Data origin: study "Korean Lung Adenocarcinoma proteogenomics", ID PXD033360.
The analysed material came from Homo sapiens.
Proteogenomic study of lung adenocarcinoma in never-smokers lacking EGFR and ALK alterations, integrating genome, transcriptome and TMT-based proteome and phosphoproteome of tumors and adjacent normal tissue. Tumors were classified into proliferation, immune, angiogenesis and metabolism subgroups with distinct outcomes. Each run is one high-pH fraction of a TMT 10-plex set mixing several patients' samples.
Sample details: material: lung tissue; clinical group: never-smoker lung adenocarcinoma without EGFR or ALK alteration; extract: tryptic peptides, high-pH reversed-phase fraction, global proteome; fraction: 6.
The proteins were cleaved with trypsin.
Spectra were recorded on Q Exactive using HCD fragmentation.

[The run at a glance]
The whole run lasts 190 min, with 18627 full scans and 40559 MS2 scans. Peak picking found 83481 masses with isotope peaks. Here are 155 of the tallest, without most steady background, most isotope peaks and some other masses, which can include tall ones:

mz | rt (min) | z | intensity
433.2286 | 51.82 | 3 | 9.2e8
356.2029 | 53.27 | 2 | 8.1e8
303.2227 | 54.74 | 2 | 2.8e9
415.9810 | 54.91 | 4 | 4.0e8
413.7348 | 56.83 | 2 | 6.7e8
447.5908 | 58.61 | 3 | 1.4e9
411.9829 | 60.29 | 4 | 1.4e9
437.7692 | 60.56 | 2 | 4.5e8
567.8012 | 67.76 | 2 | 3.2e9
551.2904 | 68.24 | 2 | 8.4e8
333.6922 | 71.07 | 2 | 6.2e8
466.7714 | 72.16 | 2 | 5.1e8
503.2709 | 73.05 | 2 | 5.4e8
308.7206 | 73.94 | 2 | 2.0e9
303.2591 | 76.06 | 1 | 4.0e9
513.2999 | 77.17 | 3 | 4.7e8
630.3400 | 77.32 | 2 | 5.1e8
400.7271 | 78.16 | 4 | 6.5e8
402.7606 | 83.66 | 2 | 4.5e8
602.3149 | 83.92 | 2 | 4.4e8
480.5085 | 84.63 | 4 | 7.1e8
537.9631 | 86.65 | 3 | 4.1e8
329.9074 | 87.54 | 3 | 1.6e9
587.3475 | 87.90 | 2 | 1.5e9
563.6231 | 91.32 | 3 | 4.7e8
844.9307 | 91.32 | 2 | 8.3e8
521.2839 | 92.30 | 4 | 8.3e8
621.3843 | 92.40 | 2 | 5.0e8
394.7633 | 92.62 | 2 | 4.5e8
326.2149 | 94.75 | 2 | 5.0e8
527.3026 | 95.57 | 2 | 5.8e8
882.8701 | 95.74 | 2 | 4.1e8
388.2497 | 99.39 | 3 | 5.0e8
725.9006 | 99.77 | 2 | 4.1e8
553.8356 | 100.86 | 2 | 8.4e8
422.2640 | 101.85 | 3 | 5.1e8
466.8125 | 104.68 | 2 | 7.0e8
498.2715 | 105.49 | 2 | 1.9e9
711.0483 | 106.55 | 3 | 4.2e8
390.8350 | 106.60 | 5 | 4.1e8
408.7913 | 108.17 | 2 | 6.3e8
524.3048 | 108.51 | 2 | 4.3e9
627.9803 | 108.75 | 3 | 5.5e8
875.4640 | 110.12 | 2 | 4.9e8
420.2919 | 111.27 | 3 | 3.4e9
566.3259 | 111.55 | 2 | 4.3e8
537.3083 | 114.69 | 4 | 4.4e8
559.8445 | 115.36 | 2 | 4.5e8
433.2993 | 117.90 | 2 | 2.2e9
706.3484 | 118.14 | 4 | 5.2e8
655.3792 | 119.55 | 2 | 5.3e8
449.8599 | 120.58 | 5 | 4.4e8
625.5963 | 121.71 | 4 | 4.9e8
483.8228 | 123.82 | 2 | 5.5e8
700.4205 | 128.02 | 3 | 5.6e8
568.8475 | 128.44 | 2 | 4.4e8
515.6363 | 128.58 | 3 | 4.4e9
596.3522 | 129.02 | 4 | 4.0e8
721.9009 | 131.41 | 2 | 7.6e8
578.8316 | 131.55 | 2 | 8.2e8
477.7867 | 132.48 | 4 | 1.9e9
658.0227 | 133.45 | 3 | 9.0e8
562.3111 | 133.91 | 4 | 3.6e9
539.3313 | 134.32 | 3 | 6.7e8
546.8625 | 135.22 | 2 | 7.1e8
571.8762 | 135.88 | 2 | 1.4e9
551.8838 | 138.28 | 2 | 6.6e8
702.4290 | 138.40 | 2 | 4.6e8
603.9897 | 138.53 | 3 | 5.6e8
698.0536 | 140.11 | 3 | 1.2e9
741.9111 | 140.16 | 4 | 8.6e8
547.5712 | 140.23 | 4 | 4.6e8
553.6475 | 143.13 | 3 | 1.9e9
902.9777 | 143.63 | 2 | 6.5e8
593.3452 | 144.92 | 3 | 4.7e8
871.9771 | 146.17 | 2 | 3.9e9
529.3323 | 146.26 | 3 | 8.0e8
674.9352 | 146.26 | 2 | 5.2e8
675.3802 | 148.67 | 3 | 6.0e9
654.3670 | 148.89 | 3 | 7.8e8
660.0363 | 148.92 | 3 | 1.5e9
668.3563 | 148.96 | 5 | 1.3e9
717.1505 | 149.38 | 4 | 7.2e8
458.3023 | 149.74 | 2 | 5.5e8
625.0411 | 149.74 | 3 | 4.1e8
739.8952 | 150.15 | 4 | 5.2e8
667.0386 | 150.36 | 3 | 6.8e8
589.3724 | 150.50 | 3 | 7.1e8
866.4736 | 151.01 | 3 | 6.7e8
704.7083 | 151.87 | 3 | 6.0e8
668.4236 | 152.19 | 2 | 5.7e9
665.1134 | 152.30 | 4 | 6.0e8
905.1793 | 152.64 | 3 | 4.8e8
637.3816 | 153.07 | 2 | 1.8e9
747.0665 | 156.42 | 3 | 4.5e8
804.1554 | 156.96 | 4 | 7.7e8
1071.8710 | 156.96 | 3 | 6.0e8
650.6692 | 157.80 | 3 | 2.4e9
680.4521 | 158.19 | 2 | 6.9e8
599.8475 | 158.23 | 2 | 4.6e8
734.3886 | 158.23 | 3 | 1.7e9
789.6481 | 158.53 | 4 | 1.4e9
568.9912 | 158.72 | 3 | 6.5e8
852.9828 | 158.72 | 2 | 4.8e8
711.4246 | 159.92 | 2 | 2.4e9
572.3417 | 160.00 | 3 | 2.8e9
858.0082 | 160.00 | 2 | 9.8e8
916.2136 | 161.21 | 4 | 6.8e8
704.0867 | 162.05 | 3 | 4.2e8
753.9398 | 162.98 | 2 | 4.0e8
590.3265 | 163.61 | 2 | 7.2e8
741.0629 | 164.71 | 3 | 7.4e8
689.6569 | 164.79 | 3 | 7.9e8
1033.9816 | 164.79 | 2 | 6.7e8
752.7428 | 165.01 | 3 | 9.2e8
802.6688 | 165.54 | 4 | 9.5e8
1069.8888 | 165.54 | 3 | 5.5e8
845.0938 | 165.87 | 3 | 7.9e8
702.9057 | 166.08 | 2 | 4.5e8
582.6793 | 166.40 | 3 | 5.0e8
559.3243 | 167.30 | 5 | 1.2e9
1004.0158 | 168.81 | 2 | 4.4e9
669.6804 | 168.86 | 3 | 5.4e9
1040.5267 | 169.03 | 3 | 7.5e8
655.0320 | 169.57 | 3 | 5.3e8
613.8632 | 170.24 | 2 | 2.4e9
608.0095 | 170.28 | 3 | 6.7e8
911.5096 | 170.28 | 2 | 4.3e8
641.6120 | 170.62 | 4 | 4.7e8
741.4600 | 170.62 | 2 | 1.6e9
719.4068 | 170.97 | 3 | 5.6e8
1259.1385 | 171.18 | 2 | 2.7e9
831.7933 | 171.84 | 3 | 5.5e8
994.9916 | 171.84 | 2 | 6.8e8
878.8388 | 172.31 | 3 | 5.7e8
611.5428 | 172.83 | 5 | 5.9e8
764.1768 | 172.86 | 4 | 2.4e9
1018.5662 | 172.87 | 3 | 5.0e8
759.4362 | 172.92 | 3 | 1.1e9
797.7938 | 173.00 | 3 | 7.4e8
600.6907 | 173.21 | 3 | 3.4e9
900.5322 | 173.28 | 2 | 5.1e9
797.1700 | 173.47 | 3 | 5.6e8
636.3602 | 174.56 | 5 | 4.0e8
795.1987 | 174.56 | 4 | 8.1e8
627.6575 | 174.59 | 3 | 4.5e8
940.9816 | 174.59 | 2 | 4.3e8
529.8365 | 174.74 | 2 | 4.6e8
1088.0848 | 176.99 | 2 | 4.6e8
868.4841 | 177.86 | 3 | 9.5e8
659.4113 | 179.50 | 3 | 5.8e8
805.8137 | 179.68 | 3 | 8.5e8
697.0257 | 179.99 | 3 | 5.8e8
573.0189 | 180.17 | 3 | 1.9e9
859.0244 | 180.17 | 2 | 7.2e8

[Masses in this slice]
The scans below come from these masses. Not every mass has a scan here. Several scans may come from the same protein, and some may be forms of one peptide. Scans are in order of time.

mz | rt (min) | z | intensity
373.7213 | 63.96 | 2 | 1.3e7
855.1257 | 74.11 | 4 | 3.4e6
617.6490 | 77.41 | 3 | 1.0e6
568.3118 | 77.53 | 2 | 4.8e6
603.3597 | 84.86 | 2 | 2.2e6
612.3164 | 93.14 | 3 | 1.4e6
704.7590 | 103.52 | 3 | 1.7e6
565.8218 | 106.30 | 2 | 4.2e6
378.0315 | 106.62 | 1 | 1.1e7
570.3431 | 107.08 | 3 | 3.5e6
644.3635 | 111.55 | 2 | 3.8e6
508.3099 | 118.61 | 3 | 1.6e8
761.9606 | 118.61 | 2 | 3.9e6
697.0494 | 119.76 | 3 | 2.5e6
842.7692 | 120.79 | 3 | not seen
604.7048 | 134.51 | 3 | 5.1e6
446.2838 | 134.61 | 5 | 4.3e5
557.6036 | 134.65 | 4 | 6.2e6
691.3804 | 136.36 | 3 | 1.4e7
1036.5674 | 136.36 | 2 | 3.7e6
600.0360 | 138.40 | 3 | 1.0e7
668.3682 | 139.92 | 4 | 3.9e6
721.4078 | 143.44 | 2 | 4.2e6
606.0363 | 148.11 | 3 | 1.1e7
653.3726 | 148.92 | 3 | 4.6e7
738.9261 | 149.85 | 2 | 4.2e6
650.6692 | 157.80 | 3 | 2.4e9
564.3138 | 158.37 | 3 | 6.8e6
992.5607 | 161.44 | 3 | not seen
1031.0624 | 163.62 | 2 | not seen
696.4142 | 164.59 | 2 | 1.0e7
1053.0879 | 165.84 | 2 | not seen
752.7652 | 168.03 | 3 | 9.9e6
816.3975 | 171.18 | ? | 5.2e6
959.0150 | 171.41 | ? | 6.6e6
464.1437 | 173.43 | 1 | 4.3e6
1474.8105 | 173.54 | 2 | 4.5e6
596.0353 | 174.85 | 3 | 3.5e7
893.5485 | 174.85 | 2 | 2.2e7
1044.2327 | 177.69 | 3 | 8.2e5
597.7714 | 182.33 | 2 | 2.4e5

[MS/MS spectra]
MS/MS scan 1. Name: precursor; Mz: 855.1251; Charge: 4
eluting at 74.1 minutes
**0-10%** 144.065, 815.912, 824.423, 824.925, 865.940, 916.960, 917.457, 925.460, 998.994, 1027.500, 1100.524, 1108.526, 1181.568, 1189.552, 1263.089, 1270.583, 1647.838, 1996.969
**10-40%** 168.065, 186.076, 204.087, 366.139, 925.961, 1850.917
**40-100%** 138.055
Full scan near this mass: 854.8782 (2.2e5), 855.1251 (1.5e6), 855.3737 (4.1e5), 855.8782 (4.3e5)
Fragment ions: no assignments
Possible identities: unidentified

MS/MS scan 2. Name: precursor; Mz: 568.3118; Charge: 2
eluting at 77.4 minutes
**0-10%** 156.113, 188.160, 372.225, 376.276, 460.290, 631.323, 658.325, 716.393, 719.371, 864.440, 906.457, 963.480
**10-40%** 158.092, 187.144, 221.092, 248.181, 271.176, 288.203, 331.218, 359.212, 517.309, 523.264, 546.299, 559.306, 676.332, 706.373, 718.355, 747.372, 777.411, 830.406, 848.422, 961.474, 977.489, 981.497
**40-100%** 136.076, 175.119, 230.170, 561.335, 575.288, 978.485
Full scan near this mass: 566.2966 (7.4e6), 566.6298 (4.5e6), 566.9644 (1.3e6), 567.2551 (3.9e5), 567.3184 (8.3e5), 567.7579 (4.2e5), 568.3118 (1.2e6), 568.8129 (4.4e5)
Fragment ions: y1-NH3 (158.092); y1 (175.119); tag ion (230.170); y2-NH3 (271.176); y2 (288.203); a1 (331.218); b1 (359.212); y3-NH3 (372.225); y4 (460.290); p-H2O++ (559.306); y5 (561.335); b3 (575.288); b4-H2O (658.325); b4 (676.332); b5 (747.372); y7 (777.411); b6-H2O (830.406); b6 (848.422)
Possible identities:
1. [TMT6plex]-ETDTATLR (99%)

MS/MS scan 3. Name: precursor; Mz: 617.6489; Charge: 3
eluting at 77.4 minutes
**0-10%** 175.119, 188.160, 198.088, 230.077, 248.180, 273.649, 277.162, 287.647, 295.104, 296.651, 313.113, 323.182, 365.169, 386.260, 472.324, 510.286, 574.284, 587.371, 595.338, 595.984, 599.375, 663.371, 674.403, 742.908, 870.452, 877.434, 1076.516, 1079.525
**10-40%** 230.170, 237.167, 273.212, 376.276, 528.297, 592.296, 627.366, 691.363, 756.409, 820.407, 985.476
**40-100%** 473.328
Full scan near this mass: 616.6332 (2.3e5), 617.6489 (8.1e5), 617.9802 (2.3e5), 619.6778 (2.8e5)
Fragment ions: int. GGD (230.077); tag ion (230.170); y2++ (237.167); y1 (376.276); y2 (473.328); b4-CH4SO (528.297); b4-H2O (574.284); y3 (587.371); b4 (592.296); b5-CH4SO (627.366); a5 (663.371); y4 (674.403); b5 (691.363); b6-CH4SO (756.409); b6 (820.407); b8-CH4SO (870.452); b7 (877.434); b9-CH4SO (985.476)
Possible identities:
1. [TMT6plex]-GM[Oxidation]GTVEGGDQSNPK[TMT6plex] (99%)

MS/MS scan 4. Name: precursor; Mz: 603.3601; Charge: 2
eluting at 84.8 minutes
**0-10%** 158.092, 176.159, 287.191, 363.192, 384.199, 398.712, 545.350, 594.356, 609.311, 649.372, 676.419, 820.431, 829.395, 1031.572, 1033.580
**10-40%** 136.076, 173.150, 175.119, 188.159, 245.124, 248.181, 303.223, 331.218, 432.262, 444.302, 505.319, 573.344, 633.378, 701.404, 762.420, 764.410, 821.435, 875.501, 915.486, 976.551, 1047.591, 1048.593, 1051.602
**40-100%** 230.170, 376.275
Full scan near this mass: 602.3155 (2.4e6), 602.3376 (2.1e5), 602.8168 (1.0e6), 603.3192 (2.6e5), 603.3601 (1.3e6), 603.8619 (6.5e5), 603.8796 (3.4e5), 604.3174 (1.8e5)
Fragment ions: tag ion (230.170); a1 (303.223); b1 (331.218); y1 (376.275); b2 (444.302); y2 (505.319); a3 (545.350); b3 (573.344); p-H2O++ (594.356); y4 (633.378); b5 (701.404); y5 (762.420); y6 (875.501)
Possible identities:
1. [TMT6plex]-TLEAGEK[TMT6plex] (98%)

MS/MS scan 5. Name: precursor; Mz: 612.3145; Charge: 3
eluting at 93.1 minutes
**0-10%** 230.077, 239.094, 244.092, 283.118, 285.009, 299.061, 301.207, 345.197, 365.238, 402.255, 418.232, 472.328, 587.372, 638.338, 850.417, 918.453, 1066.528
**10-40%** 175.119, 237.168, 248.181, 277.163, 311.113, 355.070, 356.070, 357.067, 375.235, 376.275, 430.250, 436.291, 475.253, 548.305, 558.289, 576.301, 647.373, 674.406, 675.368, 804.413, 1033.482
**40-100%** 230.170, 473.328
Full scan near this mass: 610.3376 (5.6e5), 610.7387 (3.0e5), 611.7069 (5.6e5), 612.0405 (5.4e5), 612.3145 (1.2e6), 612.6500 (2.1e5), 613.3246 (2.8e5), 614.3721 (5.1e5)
Compared with scan 3, the neutral mass is about 16.00 Da lighter. The peaks in common include scan 3's y1, y2, y2++, y3 and y4. Moved by the same mass: that scan's b4 to 576.301, b5 to 675.368, b6 to 804.413.
Fragment ions: int. GGD (230.077); tag ion (230.170); y2++ (237.168); int. DQ (244.092); y1 (376.275); b2 (418.232); y2 (473.328); b3 (475.253); a4 (548.305); b4-H2O (558.289); b4 (576.301); y3 (587.372); a5 (647.373); y4 (674.406); b5 (675.368); b6 (804.413); b8 (918.453); b9 (1033.482)
Possible identities:
1. [TMT6plex]-GMGTVEGGDQSNPK[TMT6plex] (99%)

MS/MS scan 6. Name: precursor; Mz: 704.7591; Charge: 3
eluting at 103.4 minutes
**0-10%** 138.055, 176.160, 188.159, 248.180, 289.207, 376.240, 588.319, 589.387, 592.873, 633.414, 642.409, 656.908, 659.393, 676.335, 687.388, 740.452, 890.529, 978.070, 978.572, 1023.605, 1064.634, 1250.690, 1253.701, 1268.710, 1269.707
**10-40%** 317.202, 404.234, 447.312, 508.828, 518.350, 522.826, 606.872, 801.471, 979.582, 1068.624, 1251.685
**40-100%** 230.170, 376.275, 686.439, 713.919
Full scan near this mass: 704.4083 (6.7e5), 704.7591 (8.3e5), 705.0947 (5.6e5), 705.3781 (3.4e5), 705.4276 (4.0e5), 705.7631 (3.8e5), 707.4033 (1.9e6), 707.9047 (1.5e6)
Fragment ions: tag ion (230.170); a1 (289.207); b1 (317.202); a2 (376.240); y1 (376.275); b2 (404.234); y2 (447.312); y3 (518.350); b6++ (522.826); b4 (588.319); y4 (589.387); b8++ (606.872); a5 (659.393); y5 (686.439); b5 (687.388); b10++ (713.919); y6 (801.471); y9 (1068.624)
Possible identities:
1. [TMT6plex]-SSPSVK[TMT6plex]PAVDPAAAK[TMT6plex] (99%)

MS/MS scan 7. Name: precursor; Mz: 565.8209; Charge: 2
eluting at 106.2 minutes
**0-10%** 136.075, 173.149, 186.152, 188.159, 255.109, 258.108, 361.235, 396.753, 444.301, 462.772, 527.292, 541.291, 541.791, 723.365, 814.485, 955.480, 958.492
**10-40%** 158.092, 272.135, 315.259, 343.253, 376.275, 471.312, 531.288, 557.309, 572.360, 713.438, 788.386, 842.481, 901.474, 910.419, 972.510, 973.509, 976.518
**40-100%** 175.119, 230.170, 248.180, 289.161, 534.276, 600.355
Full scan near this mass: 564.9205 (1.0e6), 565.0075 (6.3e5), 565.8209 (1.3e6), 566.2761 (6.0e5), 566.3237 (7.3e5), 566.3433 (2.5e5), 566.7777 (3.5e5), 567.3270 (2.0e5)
Fragment ions: y1-NH3 (158.092); y1 (175.119); tag ion (230.170); int. QE (258.108); y2-NH3 (272.135); y2 (289.161); a1 (315.259); b1 (343.253); b2 (471.312); y4 (531.288); p-NH3++ (557.309); a3 (572.360); b3 (600.355); b4 (713.438); y6 (788.386); a5 (814.485); b5 (842.481)
Possible identities:
1. [TMT6plex]-LQELENR (99%)

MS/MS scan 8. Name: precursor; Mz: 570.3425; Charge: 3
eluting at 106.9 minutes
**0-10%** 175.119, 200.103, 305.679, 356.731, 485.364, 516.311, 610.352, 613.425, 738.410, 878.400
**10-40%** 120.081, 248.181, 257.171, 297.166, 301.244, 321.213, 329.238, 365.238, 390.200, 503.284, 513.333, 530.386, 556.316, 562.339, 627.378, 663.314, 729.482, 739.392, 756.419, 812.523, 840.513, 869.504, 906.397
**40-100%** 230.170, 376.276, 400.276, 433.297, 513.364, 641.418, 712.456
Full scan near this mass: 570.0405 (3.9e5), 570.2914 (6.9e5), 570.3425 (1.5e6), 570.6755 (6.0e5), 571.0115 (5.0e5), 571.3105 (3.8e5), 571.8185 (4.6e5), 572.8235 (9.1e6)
Fragment ions: int. QA (200.103); tag ion (230.170); y2++ (257.171); a1 (301.244); y3-NH3++ (305.679); b1 (329.238); y1 (376.276); b2 (400.276); a3 (485.364); y2 (513.333); b3 (513.364); y3-NH3 (610.352); a4 (613.425); y3 (627.378); b4 (641.418); b5 (712.456); y4-H2O (738.410); y4-NH3 (739.392); y4 (756.419); a6 (812.523); b6 (840.513); y5 (869.504)
Possible identities:
1. [TMT6plex]-VALQAQIENHK[TMT6plex] (99%)

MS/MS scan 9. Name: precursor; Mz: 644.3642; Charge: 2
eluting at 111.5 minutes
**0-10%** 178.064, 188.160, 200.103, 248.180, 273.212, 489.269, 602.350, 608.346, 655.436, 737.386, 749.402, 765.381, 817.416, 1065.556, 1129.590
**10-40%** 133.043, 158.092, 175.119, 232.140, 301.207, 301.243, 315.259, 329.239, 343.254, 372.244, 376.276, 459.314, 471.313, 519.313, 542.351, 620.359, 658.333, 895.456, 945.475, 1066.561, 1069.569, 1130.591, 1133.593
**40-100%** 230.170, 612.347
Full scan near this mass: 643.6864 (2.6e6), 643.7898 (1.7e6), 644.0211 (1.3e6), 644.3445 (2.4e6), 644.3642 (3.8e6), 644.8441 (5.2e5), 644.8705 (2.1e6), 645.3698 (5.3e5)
Fragment ions: y1-NH3 (158.092); y1 (175.119); tag ion (230.170); y2 (232.140); a1 (315.259); b1 (343.254); b2 (471.313); b3 (542.351); b4 (655.436); y8 (817.416); y9 (945.475)
Possible identities:
1. [TMT6plex]-LQALTGNEGR (99%)

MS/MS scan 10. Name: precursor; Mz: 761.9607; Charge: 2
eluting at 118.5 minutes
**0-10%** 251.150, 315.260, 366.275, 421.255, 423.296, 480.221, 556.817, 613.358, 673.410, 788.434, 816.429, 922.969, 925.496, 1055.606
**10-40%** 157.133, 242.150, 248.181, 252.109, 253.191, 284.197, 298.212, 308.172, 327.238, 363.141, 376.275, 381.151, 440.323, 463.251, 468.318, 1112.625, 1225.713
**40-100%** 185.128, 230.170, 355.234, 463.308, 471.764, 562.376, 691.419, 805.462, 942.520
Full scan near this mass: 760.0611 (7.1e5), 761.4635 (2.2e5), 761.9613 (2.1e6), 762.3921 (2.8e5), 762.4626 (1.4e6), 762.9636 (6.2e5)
Fragment ions: a2 (157.133); b2 (185.128); tag ion (230.170); int. IH (251.150); int. HN (252.109); int. ILG (284.197); b3 (298.212); int. GIH (308.172); int. AILG (355.234); int. HNE-H2O (363.141); y1 (376.275); int. HNE (381.151); int. LGIH (421.255); a5 (440.323); y6-NH3++ (463.251); y2 (463.308); b5 (468.318); y6++ (471.764); int. HNEV (480.221); y8++ (556.817); y3 (562.376); y9++ (613.358); y4-H2O (673.410); y4 (691.419); y5-NH3 (788.434); y5 (805.462); y6-NH3 (925.496); y6 (942.520); y7 (1055.606); y8 (1112.625); y9 (1225.713)
Possible identities:
1. LAILGIHNEVSK[TMT6plex] (99%)

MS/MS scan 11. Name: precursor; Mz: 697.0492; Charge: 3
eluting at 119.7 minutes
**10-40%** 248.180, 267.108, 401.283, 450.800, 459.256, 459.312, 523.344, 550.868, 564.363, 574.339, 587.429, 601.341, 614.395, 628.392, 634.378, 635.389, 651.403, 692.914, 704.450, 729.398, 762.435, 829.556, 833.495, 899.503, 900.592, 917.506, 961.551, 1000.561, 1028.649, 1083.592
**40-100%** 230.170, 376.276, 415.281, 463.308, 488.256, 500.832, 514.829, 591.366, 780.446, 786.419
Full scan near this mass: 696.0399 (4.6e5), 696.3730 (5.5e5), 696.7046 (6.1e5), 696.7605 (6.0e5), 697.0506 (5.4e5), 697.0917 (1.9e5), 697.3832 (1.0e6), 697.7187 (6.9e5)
Fragment ions: tag ion (230.170); y1 (376.276); y5++ (459.256); b2 (488.256); y2 (523.344); b3 (601.341); y3-NH3 (634.378); y3 (651.403); b4 (729.398); y4-H2O (762.435); y4 (780.446); b5 (786.419); b6 (899.503); y5 (917.506); b8-H2O (1083.592)
Possible identities:
1. [TMT6plex]-EEIQGLTTAHEQFK[TMT6plex] (99%)

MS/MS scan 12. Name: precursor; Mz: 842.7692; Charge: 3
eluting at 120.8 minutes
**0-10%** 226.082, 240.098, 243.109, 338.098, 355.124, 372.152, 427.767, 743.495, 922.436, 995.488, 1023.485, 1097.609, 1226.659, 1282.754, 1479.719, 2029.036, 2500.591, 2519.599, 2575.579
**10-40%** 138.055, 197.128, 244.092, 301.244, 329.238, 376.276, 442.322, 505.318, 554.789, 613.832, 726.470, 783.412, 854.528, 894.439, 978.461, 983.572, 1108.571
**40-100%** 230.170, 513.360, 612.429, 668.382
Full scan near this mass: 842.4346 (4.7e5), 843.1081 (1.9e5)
Fragment ions: int. EN-H2O (226.082); tag ion (230.170); int. NQ (243.109); int. EN (244.092); a1 (301.244); b1 (329.238); int. NQE (372.152); y1 (376.276); b2 (442.322); y2 (505.318); b3 (513.360); b4 (612.429); y3 (668.382); b5 (726.470); y4 (783.412); b6 (854.528); y5-H2O (894.439); b7 (983.572); y6-CH4SO (995.488); b8 (1097.609); y7-CH4SO (1108.571); b9 (1226.659); y10-CH4SO (1479.719)
Possible identities:
1. [TMT6plex]-VLAVNQENEQLM[Oxidation]EDYEK[TMT6plex] (90%)

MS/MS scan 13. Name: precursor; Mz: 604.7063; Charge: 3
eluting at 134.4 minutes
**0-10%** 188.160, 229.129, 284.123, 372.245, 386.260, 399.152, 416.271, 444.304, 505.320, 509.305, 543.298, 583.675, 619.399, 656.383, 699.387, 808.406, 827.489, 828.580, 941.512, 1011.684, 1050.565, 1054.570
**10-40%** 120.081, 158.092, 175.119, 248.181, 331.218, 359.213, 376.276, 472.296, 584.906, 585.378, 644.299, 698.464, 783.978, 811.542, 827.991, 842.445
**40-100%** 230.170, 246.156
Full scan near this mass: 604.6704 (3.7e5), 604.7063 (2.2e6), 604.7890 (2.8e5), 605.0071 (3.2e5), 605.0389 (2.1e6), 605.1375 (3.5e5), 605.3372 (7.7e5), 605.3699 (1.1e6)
Fragment ions: y1-NH3 (158.092); y1 (175.119); y2-NH3 (229.129); tag ion (230.170); y2 (246.156); int. PEG (284.123); a1 (331.218); b1 (359.213); int. PEGD (399.152); a2 (444.304); b2 (472.296); b6++ (584.906); b3 (585.378); y6 (644.299); b4 (698.464); b10++ (783.978); b5 (811.542)
Possible identities:
1. [TMT6plex]-EIILLK[TMT6plex]PEGDAR (99%)

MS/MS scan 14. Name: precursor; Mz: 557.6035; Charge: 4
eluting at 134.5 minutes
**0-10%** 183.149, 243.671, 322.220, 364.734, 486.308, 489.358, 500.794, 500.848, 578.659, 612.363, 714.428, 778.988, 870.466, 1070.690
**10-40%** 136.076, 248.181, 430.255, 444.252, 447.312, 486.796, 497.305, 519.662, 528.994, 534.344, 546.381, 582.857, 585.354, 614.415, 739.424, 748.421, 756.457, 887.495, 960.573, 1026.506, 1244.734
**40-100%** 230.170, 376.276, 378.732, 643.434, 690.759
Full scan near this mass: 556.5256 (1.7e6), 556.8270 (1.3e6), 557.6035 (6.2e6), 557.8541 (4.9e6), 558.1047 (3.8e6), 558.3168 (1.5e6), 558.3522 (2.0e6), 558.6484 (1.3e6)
Fragment ions: tag ion (230.170); y4++ (322.220); y1 (376.276); b4++ (378.732); b5++ (444.252); y2 (489.358); b2-NH3 (497.305); b6++ (500.794); y5++ (500.848); b9+++ (528.994); y3 (546.381); y7++ (614.415); y4 (643.434); b4-NH3 (739.424); b4 (756.457); b5-NH3 (870.466); b5 (887.495)
Possible identities:
1. [TMT6plex]-RQLEMILNK[TMT6plex]PGLK[TMT6plex] (99%)

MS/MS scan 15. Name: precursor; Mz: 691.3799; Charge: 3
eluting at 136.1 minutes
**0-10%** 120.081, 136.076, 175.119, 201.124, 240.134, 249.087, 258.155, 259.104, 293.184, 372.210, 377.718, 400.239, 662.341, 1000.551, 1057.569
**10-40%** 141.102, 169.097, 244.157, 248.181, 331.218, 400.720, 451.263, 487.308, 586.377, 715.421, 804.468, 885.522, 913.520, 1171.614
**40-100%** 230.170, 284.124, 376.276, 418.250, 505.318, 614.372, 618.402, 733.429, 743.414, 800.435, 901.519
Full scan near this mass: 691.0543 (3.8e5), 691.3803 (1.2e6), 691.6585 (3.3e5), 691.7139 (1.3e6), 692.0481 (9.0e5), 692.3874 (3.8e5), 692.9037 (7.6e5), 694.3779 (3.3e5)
Fragment ions: int. PA-CO (141.102); int. PA (169.097); int. LS (201.124); tag ion (230.170); y2-H2O++ (244.157); int. SGN (259.104); int. PAD (284.124); b1 (331.218); y1 (376.276); b2-H2O (400.239); b2 (418.250); y6++ (451.263); a3 (487.308); y2 (505.318); a4 (586.377); b4 (614.372); y3 (618.402); y4-H2O (715.421); y4 (733.429); b5 (743.414); b6 (800.435); y5 (804.468); a7 (885.522); y6 (901.519); b7 (913.520); b8 (1000.551); b9 (1057.569); b10 (1171.614)
Possible identities:
1. [TMT6plex]-TSPVEGLSGNPADLEK[TMT6plex] (99%)

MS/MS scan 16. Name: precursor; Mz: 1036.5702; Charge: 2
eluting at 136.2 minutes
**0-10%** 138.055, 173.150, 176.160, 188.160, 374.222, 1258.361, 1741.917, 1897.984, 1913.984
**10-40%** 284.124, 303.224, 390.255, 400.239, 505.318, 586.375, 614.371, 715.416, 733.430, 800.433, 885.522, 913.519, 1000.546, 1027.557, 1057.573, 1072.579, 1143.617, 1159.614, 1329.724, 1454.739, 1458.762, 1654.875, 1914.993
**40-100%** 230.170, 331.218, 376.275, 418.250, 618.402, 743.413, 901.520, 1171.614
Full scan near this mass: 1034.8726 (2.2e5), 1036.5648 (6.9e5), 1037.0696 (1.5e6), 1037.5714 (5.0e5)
Same neutral mass as scan 15, in a different charge state and at about the same time. Recurring here: that scan's b8, b9, b10, y1, y2, y3, y4 and y6.
Fragment ions: tag ion (230.170); int. PAD (284.124); a1 (303.224); b1 (331.218); y1 (376.275); a2 (390.255); b2-H2O (400.239); b2 (418.250); y2 (505.318); a4 (586.375); b4 (614.371); y3 (618.402); y4-H2O (715.416); y4 (733.430); b5 (743.413); b6 (800.433); a7 (885.522); y6 (901.520); b7 (913.519); b8 (1000.546); p-H2O++ (1027.557); b9 (1057.573); y8 (1072.579); a10 (1143.617); y9 (1159.614); b10 (1171.614); y11 (1329.724); b13 (1454.739); y12 (1458.762); y14 (1654.875); y15 (1741.917)
Possible identities:
1. [TMT6plex]-TSPVEGLSGNPADLEK[TMT6plex] (99%)

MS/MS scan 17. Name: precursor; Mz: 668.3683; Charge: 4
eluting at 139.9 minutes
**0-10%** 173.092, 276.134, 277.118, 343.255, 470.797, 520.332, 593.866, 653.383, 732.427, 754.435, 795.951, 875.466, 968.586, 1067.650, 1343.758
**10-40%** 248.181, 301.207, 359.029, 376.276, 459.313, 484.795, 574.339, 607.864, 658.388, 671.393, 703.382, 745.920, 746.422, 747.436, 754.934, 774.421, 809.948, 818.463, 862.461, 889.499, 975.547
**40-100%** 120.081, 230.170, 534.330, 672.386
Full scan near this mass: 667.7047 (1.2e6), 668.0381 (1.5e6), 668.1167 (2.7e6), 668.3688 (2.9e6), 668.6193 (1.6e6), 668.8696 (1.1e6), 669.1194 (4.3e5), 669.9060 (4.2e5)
Fragment ions: imm F (120.081); int. TA (173.092); tag ion (230.170); int. FQ (276.134); int. FE (277.118); b1 (343.255); y1 (376.276); y2-CH4SO (459.313); b6++ (484.795); b7++ (534.330); y3-CH4SO (574.339); b8++ (607.864); b9++ (672.386); y4-CH4SO (703.382); b10++ (745.920); b10++ M+1 (746.422); y5-CH4SO (774.421); b11++ (809.948); y6-CH4SO (875.466); b6 (968.586); b7 (1067.650); b9 (1343.758)
Possible identities:
1. [TMT6plex]-IRQNVQVFEFQLTAEDM[Oxidation]K[TMT6plex] (90%)

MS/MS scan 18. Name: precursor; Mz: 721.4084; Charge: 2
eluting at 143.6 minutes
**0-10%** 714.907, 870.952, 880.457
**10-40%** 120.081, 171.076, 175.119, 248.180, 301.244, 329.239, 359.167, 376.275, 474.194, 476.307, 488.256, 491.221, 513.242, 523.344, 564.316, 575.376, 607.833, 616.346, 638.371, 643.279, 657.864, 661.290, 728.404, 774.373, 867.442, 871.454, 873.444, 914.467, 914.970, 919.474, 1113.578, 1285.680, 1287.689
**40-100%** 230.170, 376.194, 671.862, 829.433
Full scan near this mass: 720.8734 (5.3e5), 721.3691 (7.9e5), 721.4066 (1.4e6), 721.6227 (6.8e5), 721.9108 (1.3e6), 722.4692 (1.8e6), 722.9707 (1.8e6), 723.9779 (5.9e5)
Fragment ions: imm F (120.081); tag ion (230.170); a1 (301.244); b1 (329.239); y1 (376.275); b2 (476.307); y2 (523.344); b3 (575.376); y3 (638.371); y6 (867.442); b7 (919.474); y8 (1113.578)
Possible identities:
1. [TMT6plex]-VFVGGDDFK[TMT6plex] (99%)

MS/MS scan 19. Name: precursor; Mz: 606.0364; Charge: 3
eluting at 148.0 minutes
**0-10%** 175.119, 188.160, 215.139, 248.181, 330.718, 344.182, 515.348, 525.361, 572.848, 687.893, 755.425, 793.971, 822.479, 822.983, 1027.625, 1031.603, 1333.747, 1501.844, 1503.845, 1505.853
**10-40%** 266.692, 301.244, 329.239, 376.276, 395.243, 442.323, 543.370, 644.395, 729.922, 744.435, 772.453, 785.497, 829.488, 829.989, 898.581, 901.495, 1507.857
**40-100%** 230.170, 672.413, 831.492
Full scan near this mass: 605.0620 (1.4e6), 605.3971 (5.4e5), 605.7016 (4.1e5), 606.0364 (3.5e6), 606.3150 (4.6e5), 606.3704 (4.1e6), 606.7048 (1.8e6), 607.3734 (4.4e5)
Fragment ions: int. LT (215.139); tag ion (230.170); y2++ (266.692); a1 (301.244); b1 (329.239); int. LTE (344.182); y1 (376.276); y4++ (395.243); b2 (442.323); y2-NH3 (515.348); b3-H2O (525.361); b3 (543.370); y7++ (572.848); y3-NH3 (644.395); b4 (672.413); y9++ (687.893); y10++ (744.435); y4-NH3 (772.453); b5 (785.497); b6 (898.581); y5-NH3 (901.495); b7 (1027.625); y6 (1031.603)
Possible identities:
1. [TMT6plex]-VLTELLEQERK[TMT6plex] (99%)

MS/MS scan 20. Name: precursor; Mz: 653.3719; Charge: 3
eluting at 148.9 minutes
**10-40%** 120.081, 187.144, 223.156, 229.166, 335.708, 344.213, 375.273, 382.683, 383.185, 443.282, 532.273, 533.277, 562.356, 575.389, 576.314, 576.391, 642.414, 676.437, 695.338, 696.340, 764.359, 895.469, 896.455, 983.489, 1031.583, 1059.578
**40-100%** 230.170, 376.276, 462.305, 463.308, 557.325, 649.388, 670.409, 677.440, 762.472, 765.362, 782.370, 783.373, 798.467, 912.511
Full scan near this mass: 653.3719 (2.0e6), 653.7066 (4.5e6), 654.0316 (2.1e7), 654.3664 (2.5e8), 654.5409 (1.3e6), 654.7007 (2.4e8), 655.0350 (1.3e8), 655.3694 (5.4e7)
Fragment ions: imm F (120.081); tag ion (230.170); b1 (344.213); y1 (376.276); b2 (443.282); b3 (557.325); y2 (562.356); a4 (642.414); y3 (649.388); b4 (670.409); y4 (762.472); b5 (798.467); b6 (912.511); a7 (1031.583); b7 (1059.578)
Possible identities:
1. [TMT6plex]-NVNIQNFHISWK[TMT6plex] (99%)

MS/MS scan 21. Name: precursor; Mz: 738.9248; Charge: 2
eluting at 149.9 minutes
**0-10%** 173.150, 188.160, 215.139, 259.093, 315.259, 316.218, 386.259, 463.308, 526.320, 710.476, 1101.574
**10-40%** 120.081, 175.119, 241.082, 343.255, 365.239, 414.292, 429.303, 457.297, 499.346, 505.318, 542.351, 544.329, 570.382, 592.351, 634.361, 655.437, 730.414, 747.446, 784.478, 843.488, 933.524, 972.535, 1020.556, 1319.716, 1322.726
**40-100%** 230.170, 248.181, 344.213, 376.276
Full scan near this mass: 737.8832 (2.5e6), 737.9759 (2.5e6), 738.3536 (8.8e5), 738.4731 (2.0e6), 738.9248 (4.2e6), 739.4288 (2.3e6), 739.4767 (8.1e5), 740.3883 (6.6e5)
Fragment ions: tag ion (230.170); int. EE-H2O (241.082); int. EE (259.093); a1 (316.218); b1 (344.213); y1 (376.276); a2 (429.303); b2 (457.297); y2 (505.318); b3-H2O (526.320); b3 (544.329); y3 (634.361); b4 (730.414); y4 (747.446); b5 (843.488); y5 (933.524); b6 (972.535); y6 (1020.556); b7 (1101.574)
Possible identities:
1. [TMT6plex]-NLSWLEEK[TMT6plex] (99%)

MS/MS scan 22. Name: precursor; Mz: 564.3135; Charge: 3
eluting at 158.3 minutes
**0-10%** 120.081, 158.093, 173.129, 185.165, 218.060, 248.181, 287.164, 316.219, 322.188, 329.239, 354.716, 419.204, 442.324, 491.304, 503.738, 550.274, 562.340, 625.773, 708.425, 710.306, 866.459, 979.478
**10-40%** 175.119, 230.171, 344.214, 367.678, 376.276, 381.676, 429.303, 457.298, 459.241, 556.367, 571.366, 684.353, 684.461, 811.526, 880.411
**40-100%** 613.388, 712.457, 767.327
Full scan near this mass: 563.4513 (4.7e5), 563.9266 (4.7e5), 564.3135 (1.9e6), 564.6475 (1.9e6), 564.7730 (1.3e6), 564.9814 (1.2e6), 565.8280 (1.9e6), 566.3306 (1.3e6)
Fragment ions: imm F (120.081); y1-NH3 (158.093); y1 (175.119); int. GC[Carbamidomethyl] (218.060); tag ion (230.171); a1 (316.219); y2 (322.188); b1 (344.214); y3-NH3 (419.204); a2 (429.303); b2 (457.298); y4 (550.274); b3 (556.367); b4 (613.388); a5 (684.461); y5 (710.306); b5 (712.457); y6 (767.327); b6 (811.526); y7 (880.411); y8 (979.478)
Possible identities:
1. [TMT6plex]-NIVGVVLGC[Carbamidomethyl]NNFR (99%)

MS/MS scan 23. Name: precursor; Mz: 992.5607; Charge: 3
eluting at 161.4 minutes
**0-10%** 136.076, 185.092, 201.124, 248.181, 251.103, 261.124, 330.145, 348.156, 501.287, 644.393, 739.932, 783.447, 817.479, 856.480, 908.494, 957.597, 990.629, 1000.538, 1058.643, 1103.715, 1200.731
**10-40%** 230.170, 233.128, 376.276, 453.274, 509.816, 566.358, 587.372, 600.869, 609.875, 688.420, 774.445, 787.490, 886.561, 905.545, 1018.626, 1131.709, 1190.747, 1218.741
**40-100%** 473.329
Fragment ions: imm Y (136.076); int. SP (185.092); int. LS (201.124); tag ion (230.170); int. PY-CO (233.128); int. YS (251.103); int. PY (261.124); int. SPY-H2O (330.145); int. SPY (348.156); y1 (376.276); b6++ (453.274); y2 (473.329); b7++ (509.816); b8++ (566.358); y3 (587.372); b9-H2O++ (600.869); b9++ (609.875); y4 (688.420); b11++ (739.932); b12-H2O++ (774.445); b12++ (783.447); y5 (787.490); b5-NH3 (817.479); y6 (886.561); b6 (905.545); b14++ (908.494); y7 (957.597); a7 (990.629); b16-H2O++ (1000.538); b7 (1018.626); y8 (1058.643); a8 (1103.715); b8 (1131.709); a9 (1190.747); b9-H2O (1200.731); b9 (1218.741)
Possible identities:
1. [TMT6plex]-RYTIAALLSPYSYSTTAVVTNPK[TMT6plex] via the M+1 peak (99%)

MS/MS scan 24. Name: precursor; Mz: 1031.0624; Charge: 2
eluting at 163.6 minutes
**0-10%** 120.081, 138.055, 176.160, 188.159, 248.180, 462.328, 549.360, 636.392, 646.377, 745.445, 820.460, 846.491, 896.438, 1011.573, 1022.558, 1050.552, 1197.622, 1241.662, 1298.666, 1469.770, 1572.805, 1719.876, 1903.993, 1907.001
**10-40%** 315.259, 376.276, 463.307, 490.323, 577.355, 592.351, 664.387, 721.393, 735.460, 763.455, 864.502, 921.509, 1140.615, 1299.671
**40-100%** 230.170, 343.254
Fragment ions: imm F (120.081); tag ion (230.170); a1 (315.259); b1 (343.254); y1 (376.276); a2 (462.328); y2 (463.307); b2 (490.323); a3 (549.360); b3 (577.355); y3 (592.351); a4 (636.392); b4-H2O (646.377); b4 (664.387); y4 (721.393); a5 (735.460); b5-H2O (745.445); b5 (763.455); y5 (820.460); b6-H2O (846.491); b6 (864.502); y6 (921.509); b7 (1011.573); p-NH3++ (1022.558); y7 (1050.552); b8 (1140.615); y8 (1197.622); b9 (1241.662); y9 (1298.666); y9 M+1 (1299.671); b11 (1469.770)
Possible identities:
1. [TMT6plex]-LFSSVTFETVEESK[TMT6plex] (99%)

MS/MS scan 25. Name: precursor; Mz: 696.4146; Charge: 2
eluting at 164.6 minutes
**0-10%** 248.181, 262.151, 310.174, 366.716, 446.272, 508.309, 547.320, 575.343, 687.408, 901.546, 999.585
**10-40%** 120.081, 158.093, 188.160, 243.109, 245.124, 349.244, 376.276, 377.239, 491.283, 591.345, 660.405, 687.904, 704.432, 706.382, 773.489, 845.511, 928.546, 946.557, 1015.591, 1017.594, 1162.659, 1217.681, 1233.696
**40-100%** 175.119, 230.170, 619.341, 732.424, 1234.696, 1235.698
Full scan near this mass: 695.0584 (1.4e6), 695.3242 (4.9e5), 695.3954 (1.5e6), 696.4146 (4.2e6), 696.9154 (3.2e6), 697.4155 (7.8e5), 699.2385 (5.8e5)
Fragment ions: imm F (120.081); y1-NH3 (158.093); y1 (175.119); tag ion (230.170); int. NQ (243.109); y2-NH3 (245.124); y2 (262.151); a1 (349.244); b1 (377.239); y4 (446.272); b2 (491.283); y5 (547.320); a3 (591.345); b3 (619.341); y6 (660.405); p-H2O++ (687.408); p-NH3++ (687.904); a4 (704.432); b4 (732.424); y7 (773.489); b5 (845.511); y8 (901.546); b6-H2O (928.546); b6 (946.557); b7-H2O (999.585); y9 (1015.591); b7 (1017.594)
Possible identities:
1. [TMT6plex]-FNQILTALSR (99%)

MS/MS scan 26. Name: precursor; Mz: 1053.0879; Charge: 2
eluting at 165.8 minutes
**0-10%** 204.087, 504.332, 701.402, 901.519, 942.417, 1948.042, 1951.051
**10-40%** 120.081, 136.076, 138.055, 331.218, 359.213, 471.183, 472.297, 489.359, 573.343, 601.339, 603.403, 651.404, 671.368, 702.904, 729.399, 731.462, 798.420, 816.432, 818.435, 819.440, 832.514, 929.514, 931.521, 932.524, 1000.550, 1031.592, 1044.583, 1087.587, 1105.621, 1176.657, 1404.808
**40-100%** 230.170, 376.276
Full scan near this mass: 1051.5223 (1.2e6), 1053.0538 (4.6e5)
Fragment ions: tag ion (230.170); a1 (331.218); b1 (359.213); y1 (376.276); b2 (472.297); y2 (489.359); a3 (573.343); b3 (601.339); y3 (603.403); a4 (701.402); b4 (729.399); y4 (731.462); b5-H2O (798.420); b5 (816.432); y5 (832.514); a6 (901.519); b6 (929.514); b7 (1000.550); b8 (1087.587); y7 (1105.621); y8 (1176.657)
Possible identities:
1. [TMT6plex]-ELEQSLASWTQNLK[TMT6plex] (99%)

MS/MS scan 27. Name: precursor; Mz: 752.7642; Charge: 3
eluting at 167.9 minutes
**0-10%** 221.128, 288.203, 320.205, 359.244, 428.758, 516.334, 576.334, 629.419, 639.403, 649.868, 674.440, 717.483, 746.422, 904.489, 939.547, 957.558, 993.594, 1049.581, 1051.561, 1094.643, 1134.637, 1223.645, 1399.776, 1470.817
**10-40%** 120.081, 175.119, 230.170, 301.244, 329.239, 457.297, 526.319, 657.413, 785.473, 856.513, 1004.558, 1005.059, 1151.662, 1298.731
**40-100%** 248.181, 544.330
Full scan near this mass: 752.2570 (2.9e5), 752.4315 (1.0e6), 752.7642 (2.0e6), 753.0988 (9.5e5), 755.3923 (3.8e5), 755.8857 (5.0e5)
Fragment ions: imm F (120.081); y1 (175.119); tag ion (230.170); y9++ (576.334); y10++ (649.868); p-H2O+++ (746.422); y9-NH3 (1134.637); y9 (1151.662); y10 (1298.731); y11 (1399.776)
Possible identities:
1. [TMT6plex]-LAEDVVTFQTLPPQRRR via the M+1 peak (50%)

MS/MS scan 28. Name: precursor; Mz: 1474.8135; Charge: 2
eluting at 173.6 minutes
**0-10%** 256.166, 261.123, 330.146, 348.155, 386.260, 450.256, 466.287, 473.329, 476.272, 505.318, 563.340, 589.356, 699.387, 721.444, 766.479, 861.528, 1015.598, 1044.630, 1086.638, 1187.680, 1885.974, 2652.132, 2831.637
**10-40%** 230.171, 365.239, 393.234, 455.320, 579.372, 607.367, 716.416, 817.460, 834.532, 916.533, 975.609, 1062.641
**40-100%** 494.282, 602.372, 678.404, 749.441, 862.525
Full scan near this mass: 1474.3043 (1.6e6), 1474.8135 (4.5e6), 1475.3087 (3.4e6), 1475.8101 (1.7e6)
Fragment ions: tag ion (230.171); int. IAA (256.166); int. PY (261.123); int. SPY-H2O (330.146); int. SPY (348.155); a1 (365.239); b1 (393.234); int. PK[TMT6plex] (455.320); a2 (466.287); b2-H2O (476.272); b2 (494.282); y2 (505.318); a3 (579.372); b3-H2O (589.356); y3 (602.372); b3 (607.367); b4 (678.404); y4-NH3 (699.387); y4 (716.416); a5 (721.444); b5 (749.441); y5 (817.460); a6 (834.532); b6 (862.525); y6 (916.533); b7 (975.609); y7 (1015.598); b8-H2O (1044.630); b8 (1062.641); y8 (1086.638); y9 (1187.680); y15 (1885.974)
Possible identities:
1. [TMT6plex]-YTIAALLSPYSYSTTAVVTNPK[TMT6plex]E via the M+1 peak (99%)

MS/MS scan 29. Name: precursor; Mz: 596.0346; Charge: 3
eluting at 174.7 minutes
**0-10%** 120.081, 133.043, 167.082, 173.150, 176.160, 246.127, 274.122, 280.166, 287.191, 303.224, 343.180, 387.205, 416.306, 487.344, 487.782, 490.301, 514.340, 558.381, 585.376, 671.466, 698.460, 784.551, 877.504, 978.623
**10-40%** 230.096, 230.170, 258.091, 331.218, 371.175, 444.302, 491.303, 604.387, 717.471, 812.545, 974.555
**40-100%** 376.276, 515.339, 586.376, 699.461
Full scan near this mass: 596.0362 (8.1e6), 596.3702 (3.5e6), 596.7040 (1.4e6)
Fragment ions: imm C(cam) (133.043); int. PC[Carbamidomethyl]-CO (230.096); tag ion (230.170); int. C[Carbamidomethyl]L-CO (246.127); int. PC[Carbamidomethyl] (258.091); int. C[Carbamidomethyl]L (274.122); a1 (303.224); b1 (331.218); int. LPC[Carbamidomethyl] (371.175); y1 (376.276); int. C[Carbamidomethyl]LL (387.205); a2 (416.306); b2 (444.302); a3 (487.344); y6++ (487.782); y2 (491.303); b3 (515.339); a4 (558.381); b4 (586.376); y3 (604.387); a5 (671.466); b5 (699.461); y4 (717.471); a6 (784.551); b6 (812.545); y5 (877.504); y6 (974.555)
Possible identities:
1. [TMT6plex]-TIAALLPC[Carbamidomethyl]LLDK[TMT6plex] (99%)

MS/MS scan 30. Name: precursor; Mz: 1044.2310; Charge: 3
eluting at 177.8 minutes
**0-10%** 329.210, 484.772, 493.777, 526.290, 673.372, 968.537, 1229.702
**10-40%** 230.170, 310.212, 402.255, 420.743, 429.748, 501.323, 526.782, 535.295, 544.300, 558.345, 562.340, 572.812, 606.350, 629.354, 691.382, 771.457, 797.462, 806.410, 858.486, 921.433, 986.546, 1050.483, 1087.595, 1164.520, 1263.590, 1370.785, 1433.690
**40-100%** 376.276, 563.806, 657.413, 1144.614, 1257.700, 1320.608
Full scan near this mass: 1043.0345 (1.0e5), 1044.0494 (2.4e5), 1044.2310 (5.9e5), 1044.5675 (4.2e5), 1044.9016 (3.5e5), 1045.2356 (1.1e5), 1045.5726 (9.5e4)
Fragment ions: tag ion (230.170); y1 (376.276); b2 (402.255); b3 (501.323); b4 (558.345); y3 (562.340); b5 (657.413); y4-H2O (673.372); y4 (691.382); b6 (771.457); y5 (806.410); b7 (858.486); y6 (921.433); b8-H2O (968.537); b8 (986.546); y7 (1050.483); b9 (1087.595); b10 (1144.614); y8 (1164.520); a11 (1229.702); b11 (1257.700); y9 (1263.590); y10 (1320.608); b12 (1370.785); y11 (1433.690)
Possible identities:
1. [TMT6plex]-TAVGVNSQTGIILTLLGVNEDDEGEK[TMT6plex] (99%)

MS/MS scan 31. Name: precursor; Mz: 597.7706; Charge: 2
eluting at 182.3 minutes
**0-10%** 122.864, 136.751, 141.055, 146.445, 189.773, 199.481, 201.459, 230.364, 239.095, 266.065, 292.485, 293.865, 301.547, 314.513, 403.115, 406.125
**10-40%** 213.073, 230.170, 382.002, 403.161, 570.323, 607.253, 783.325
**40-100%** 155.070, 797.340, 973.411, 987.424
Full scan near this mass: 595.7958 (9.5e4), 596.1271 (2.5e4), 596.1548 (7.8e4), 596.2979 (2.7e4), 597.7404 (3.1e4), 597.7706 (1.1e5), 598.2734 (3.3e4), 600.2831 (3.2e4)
Fragment ions: no assignments
Possible identities: no reliable match

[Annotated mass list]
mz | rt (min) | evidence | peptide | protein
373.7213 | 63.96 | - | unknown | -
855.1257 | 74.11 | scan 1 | unknown | -
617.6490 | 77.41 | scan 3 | [TMT6plex]-GM[Oxidation]GTVEGGDQSNPK[TMT6plex] | TCOF1
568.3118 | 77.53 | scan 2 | [TMT6plex]-ETDTATLR | SYNE2
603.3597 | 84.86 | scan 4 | [TMT6plex]-TLEAGEK[TMT6plex] | SYNE2
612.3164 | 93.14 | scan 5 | [TMT6plex]-GMGTVEGGDQSNPK[TMT6plex] | TCOF1
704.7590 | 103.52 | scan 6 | [TMT6plex]-SSPSVK[TMT6plex]PAVDPAAAK[TMT6plex] | CIAPIN1
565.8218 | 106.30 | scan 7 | [TMT6plex]-LQELENR | SYNE2
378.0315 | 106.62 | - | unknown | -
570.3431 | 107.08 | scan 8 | [TMT6plex]-VALQAQIENHK[TMT6plex] | SYNE2
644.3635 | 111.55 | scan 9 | [TMT6plex]-LQALTGNEGR | CIAPIN1
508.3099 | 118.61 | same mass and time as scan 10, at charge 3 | LAILGIHNEVSK[TMT6plex] | ACTN1
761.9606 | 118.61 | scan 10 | LAILGIHNEVSK[TMT6plex] | ACTN1
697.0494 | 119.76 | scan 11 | [TMT6plex]-EEIQGLTTAHEQFK[TMT6plex] | ACTN1
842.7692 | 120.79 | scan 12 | [TMT6plex]-VLAVNQENEQLM[Oxidation]EDYEK[TMT6plex] | ACTN1
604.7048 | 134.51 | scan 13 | [TMT6plex]-EIILLK[TMT6plex]PEGDAR | SYNE2
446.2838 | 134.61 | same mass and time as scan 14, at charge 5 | [TMT6plex]-RQLEMILNK[TMT6plex]PGLK[TMT6plex] | AKR1C3 (or a close relative)
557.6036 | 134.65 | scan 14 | [TMT6plex]-RQLEMILNK[TMT6plex]PGLK[TMT6plex] | AKR1C3 (or a close relative)
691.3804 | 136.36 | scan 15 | [TMT6plex]-TSPVEGLSGNPADLEK[TMT6plex] | ATP2B4
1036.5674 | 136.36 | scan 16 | [TMT6plex]-TSPVEGLSGNPADLEK[TMT6plex] | ATP2B4
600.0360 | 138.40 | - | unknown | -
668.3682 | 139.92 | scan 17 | [TMT6plex]-IRQNVQVFEFQLTAEDM[Oxidation]K[TMT6plex] | AKR1C3
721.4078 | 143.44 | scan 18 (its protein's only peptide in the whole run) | [TMT6plex]-VFVGGDDFK[TMT6plex] | ISYNA1 (rests on one peptide)
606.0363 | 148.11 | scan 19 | [TMT6plex]-VLTELLEQERK[TMT6plex] | TCOF1
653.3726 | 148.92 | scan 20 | [TMT6plex]-NVNIQNFHISWK[TMT6plex] | ACTN1
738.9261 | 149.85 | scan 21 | [TMT6plex]-NLSWLEEK[TMT6plex] | RAPGEF1
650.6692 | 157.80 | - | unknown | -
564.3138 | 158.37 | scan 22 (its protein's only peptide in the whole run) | [TMT6plex]-NIVGVVLGC[Carbamidomethyl]NNFR | MTR (rests on one peptide)
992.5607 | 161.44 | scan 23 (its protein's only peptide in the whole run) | [TMT6plex]-RYTIAALLSPYSYSTTAVVTNPK[TMT6plex] via the M+1 peak | TTR (rests on one peptide)
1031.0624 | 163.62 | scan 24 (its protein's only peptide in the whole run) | [TMT6plex]-LFSSVTFETVEESK[TMT6plex] | XPO5 (rests on one peptide)
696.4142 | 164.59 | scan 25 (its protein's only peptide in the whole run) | [TMT6plex]-FNQILTALSR | BCAR3 (rests on one peptide)
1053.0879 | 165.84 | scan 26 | [TMT6plex]-ELEQSLASWTQNLK[TMT6plex] | SYNE2
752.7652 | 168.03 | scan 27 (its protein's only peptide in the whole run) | [TMT6plex]-LAEDVVTFQTLPPQRRR via the M+1 peak (uncertain) | XPO5, if the peptide is right (rests on one peptide)
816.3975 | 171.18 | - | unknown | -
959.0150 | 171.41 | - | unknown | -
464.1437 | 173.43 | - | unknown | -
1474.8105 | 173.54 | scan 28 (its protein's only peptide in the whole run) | [TMT6plex]-YTIAALLSPYSYSTTAVVTNPK[TMT6plex]E via the M+1 peak | TTR (rests on one peptide)
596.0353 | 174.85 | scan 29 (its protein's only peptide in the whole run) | [TMT6plex]-TIAALLPC[Carbamidomethyl]LLDK[TMT6plex] | ECPAS (rests on one peptide)
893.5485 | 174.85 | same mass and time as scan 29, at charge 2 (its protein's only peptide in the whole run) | [TMT6plex]-TIAALLPC[Carbamidomethyl]LLDK[TMT6plex] | ECPAS (rests on one peptide)
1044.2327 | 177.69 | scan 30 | [TMT6plex]-TAVGVNSQTGIILTLLGVNEDDEGEK[TMT6plex] | ATP2B4
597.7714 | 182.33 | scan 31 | unknown | -

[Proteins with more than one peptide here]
- Scans 2, 4, 7, 8, 13 and 26: 6 peptides of Nesprin-2 (SYNE2, Q8WXH0). These scans cover residues 2085-2096, 2292-2298, 4770-4780, 5020-5027, 5761-5767 and 5853-5866 of its 6885 residues.
- Scans 3, 5 and 19: 2 peptides of Treacle protein (TCOF1, Q13428). These scans cover residues 1318-1328 and 1424-1437 of its 1488 residues.
- Scans 6 and 9: 2 peptides of Anamorsin (CIAPIN1, Q6FI81). These scans cover residues 32-41 and 182-196 of its 312 residues.
- Scans 10, 11, 12 and 20: 4 peptides of Alpha-actinin-1 (ACTN1, P12814). These scans cover residues 163-174, 265-281, 542-555 and 566-577 of its 892 residues.
- Scans 14 and 17: 2 peptides of Aldo-keto reductase family 1 member C3 (AKR1C3, P42330). These scans cover residues 171-183 and 277-294 of its 323 residues. 1 of the peptides could also come from a close relative.
- Scans 15, 16 and 30: 2 peptides of Plasma membrane calcium-transporting ATPase 4 (ATP2B4, P23634). These scans cover residues 60-75 and 272-297 of its 1241 residues.
- Scans 23 and 28: 2 peptides of Transthyretin (TTR, P02766). These scans cover residues 124-147 of its 147 residues.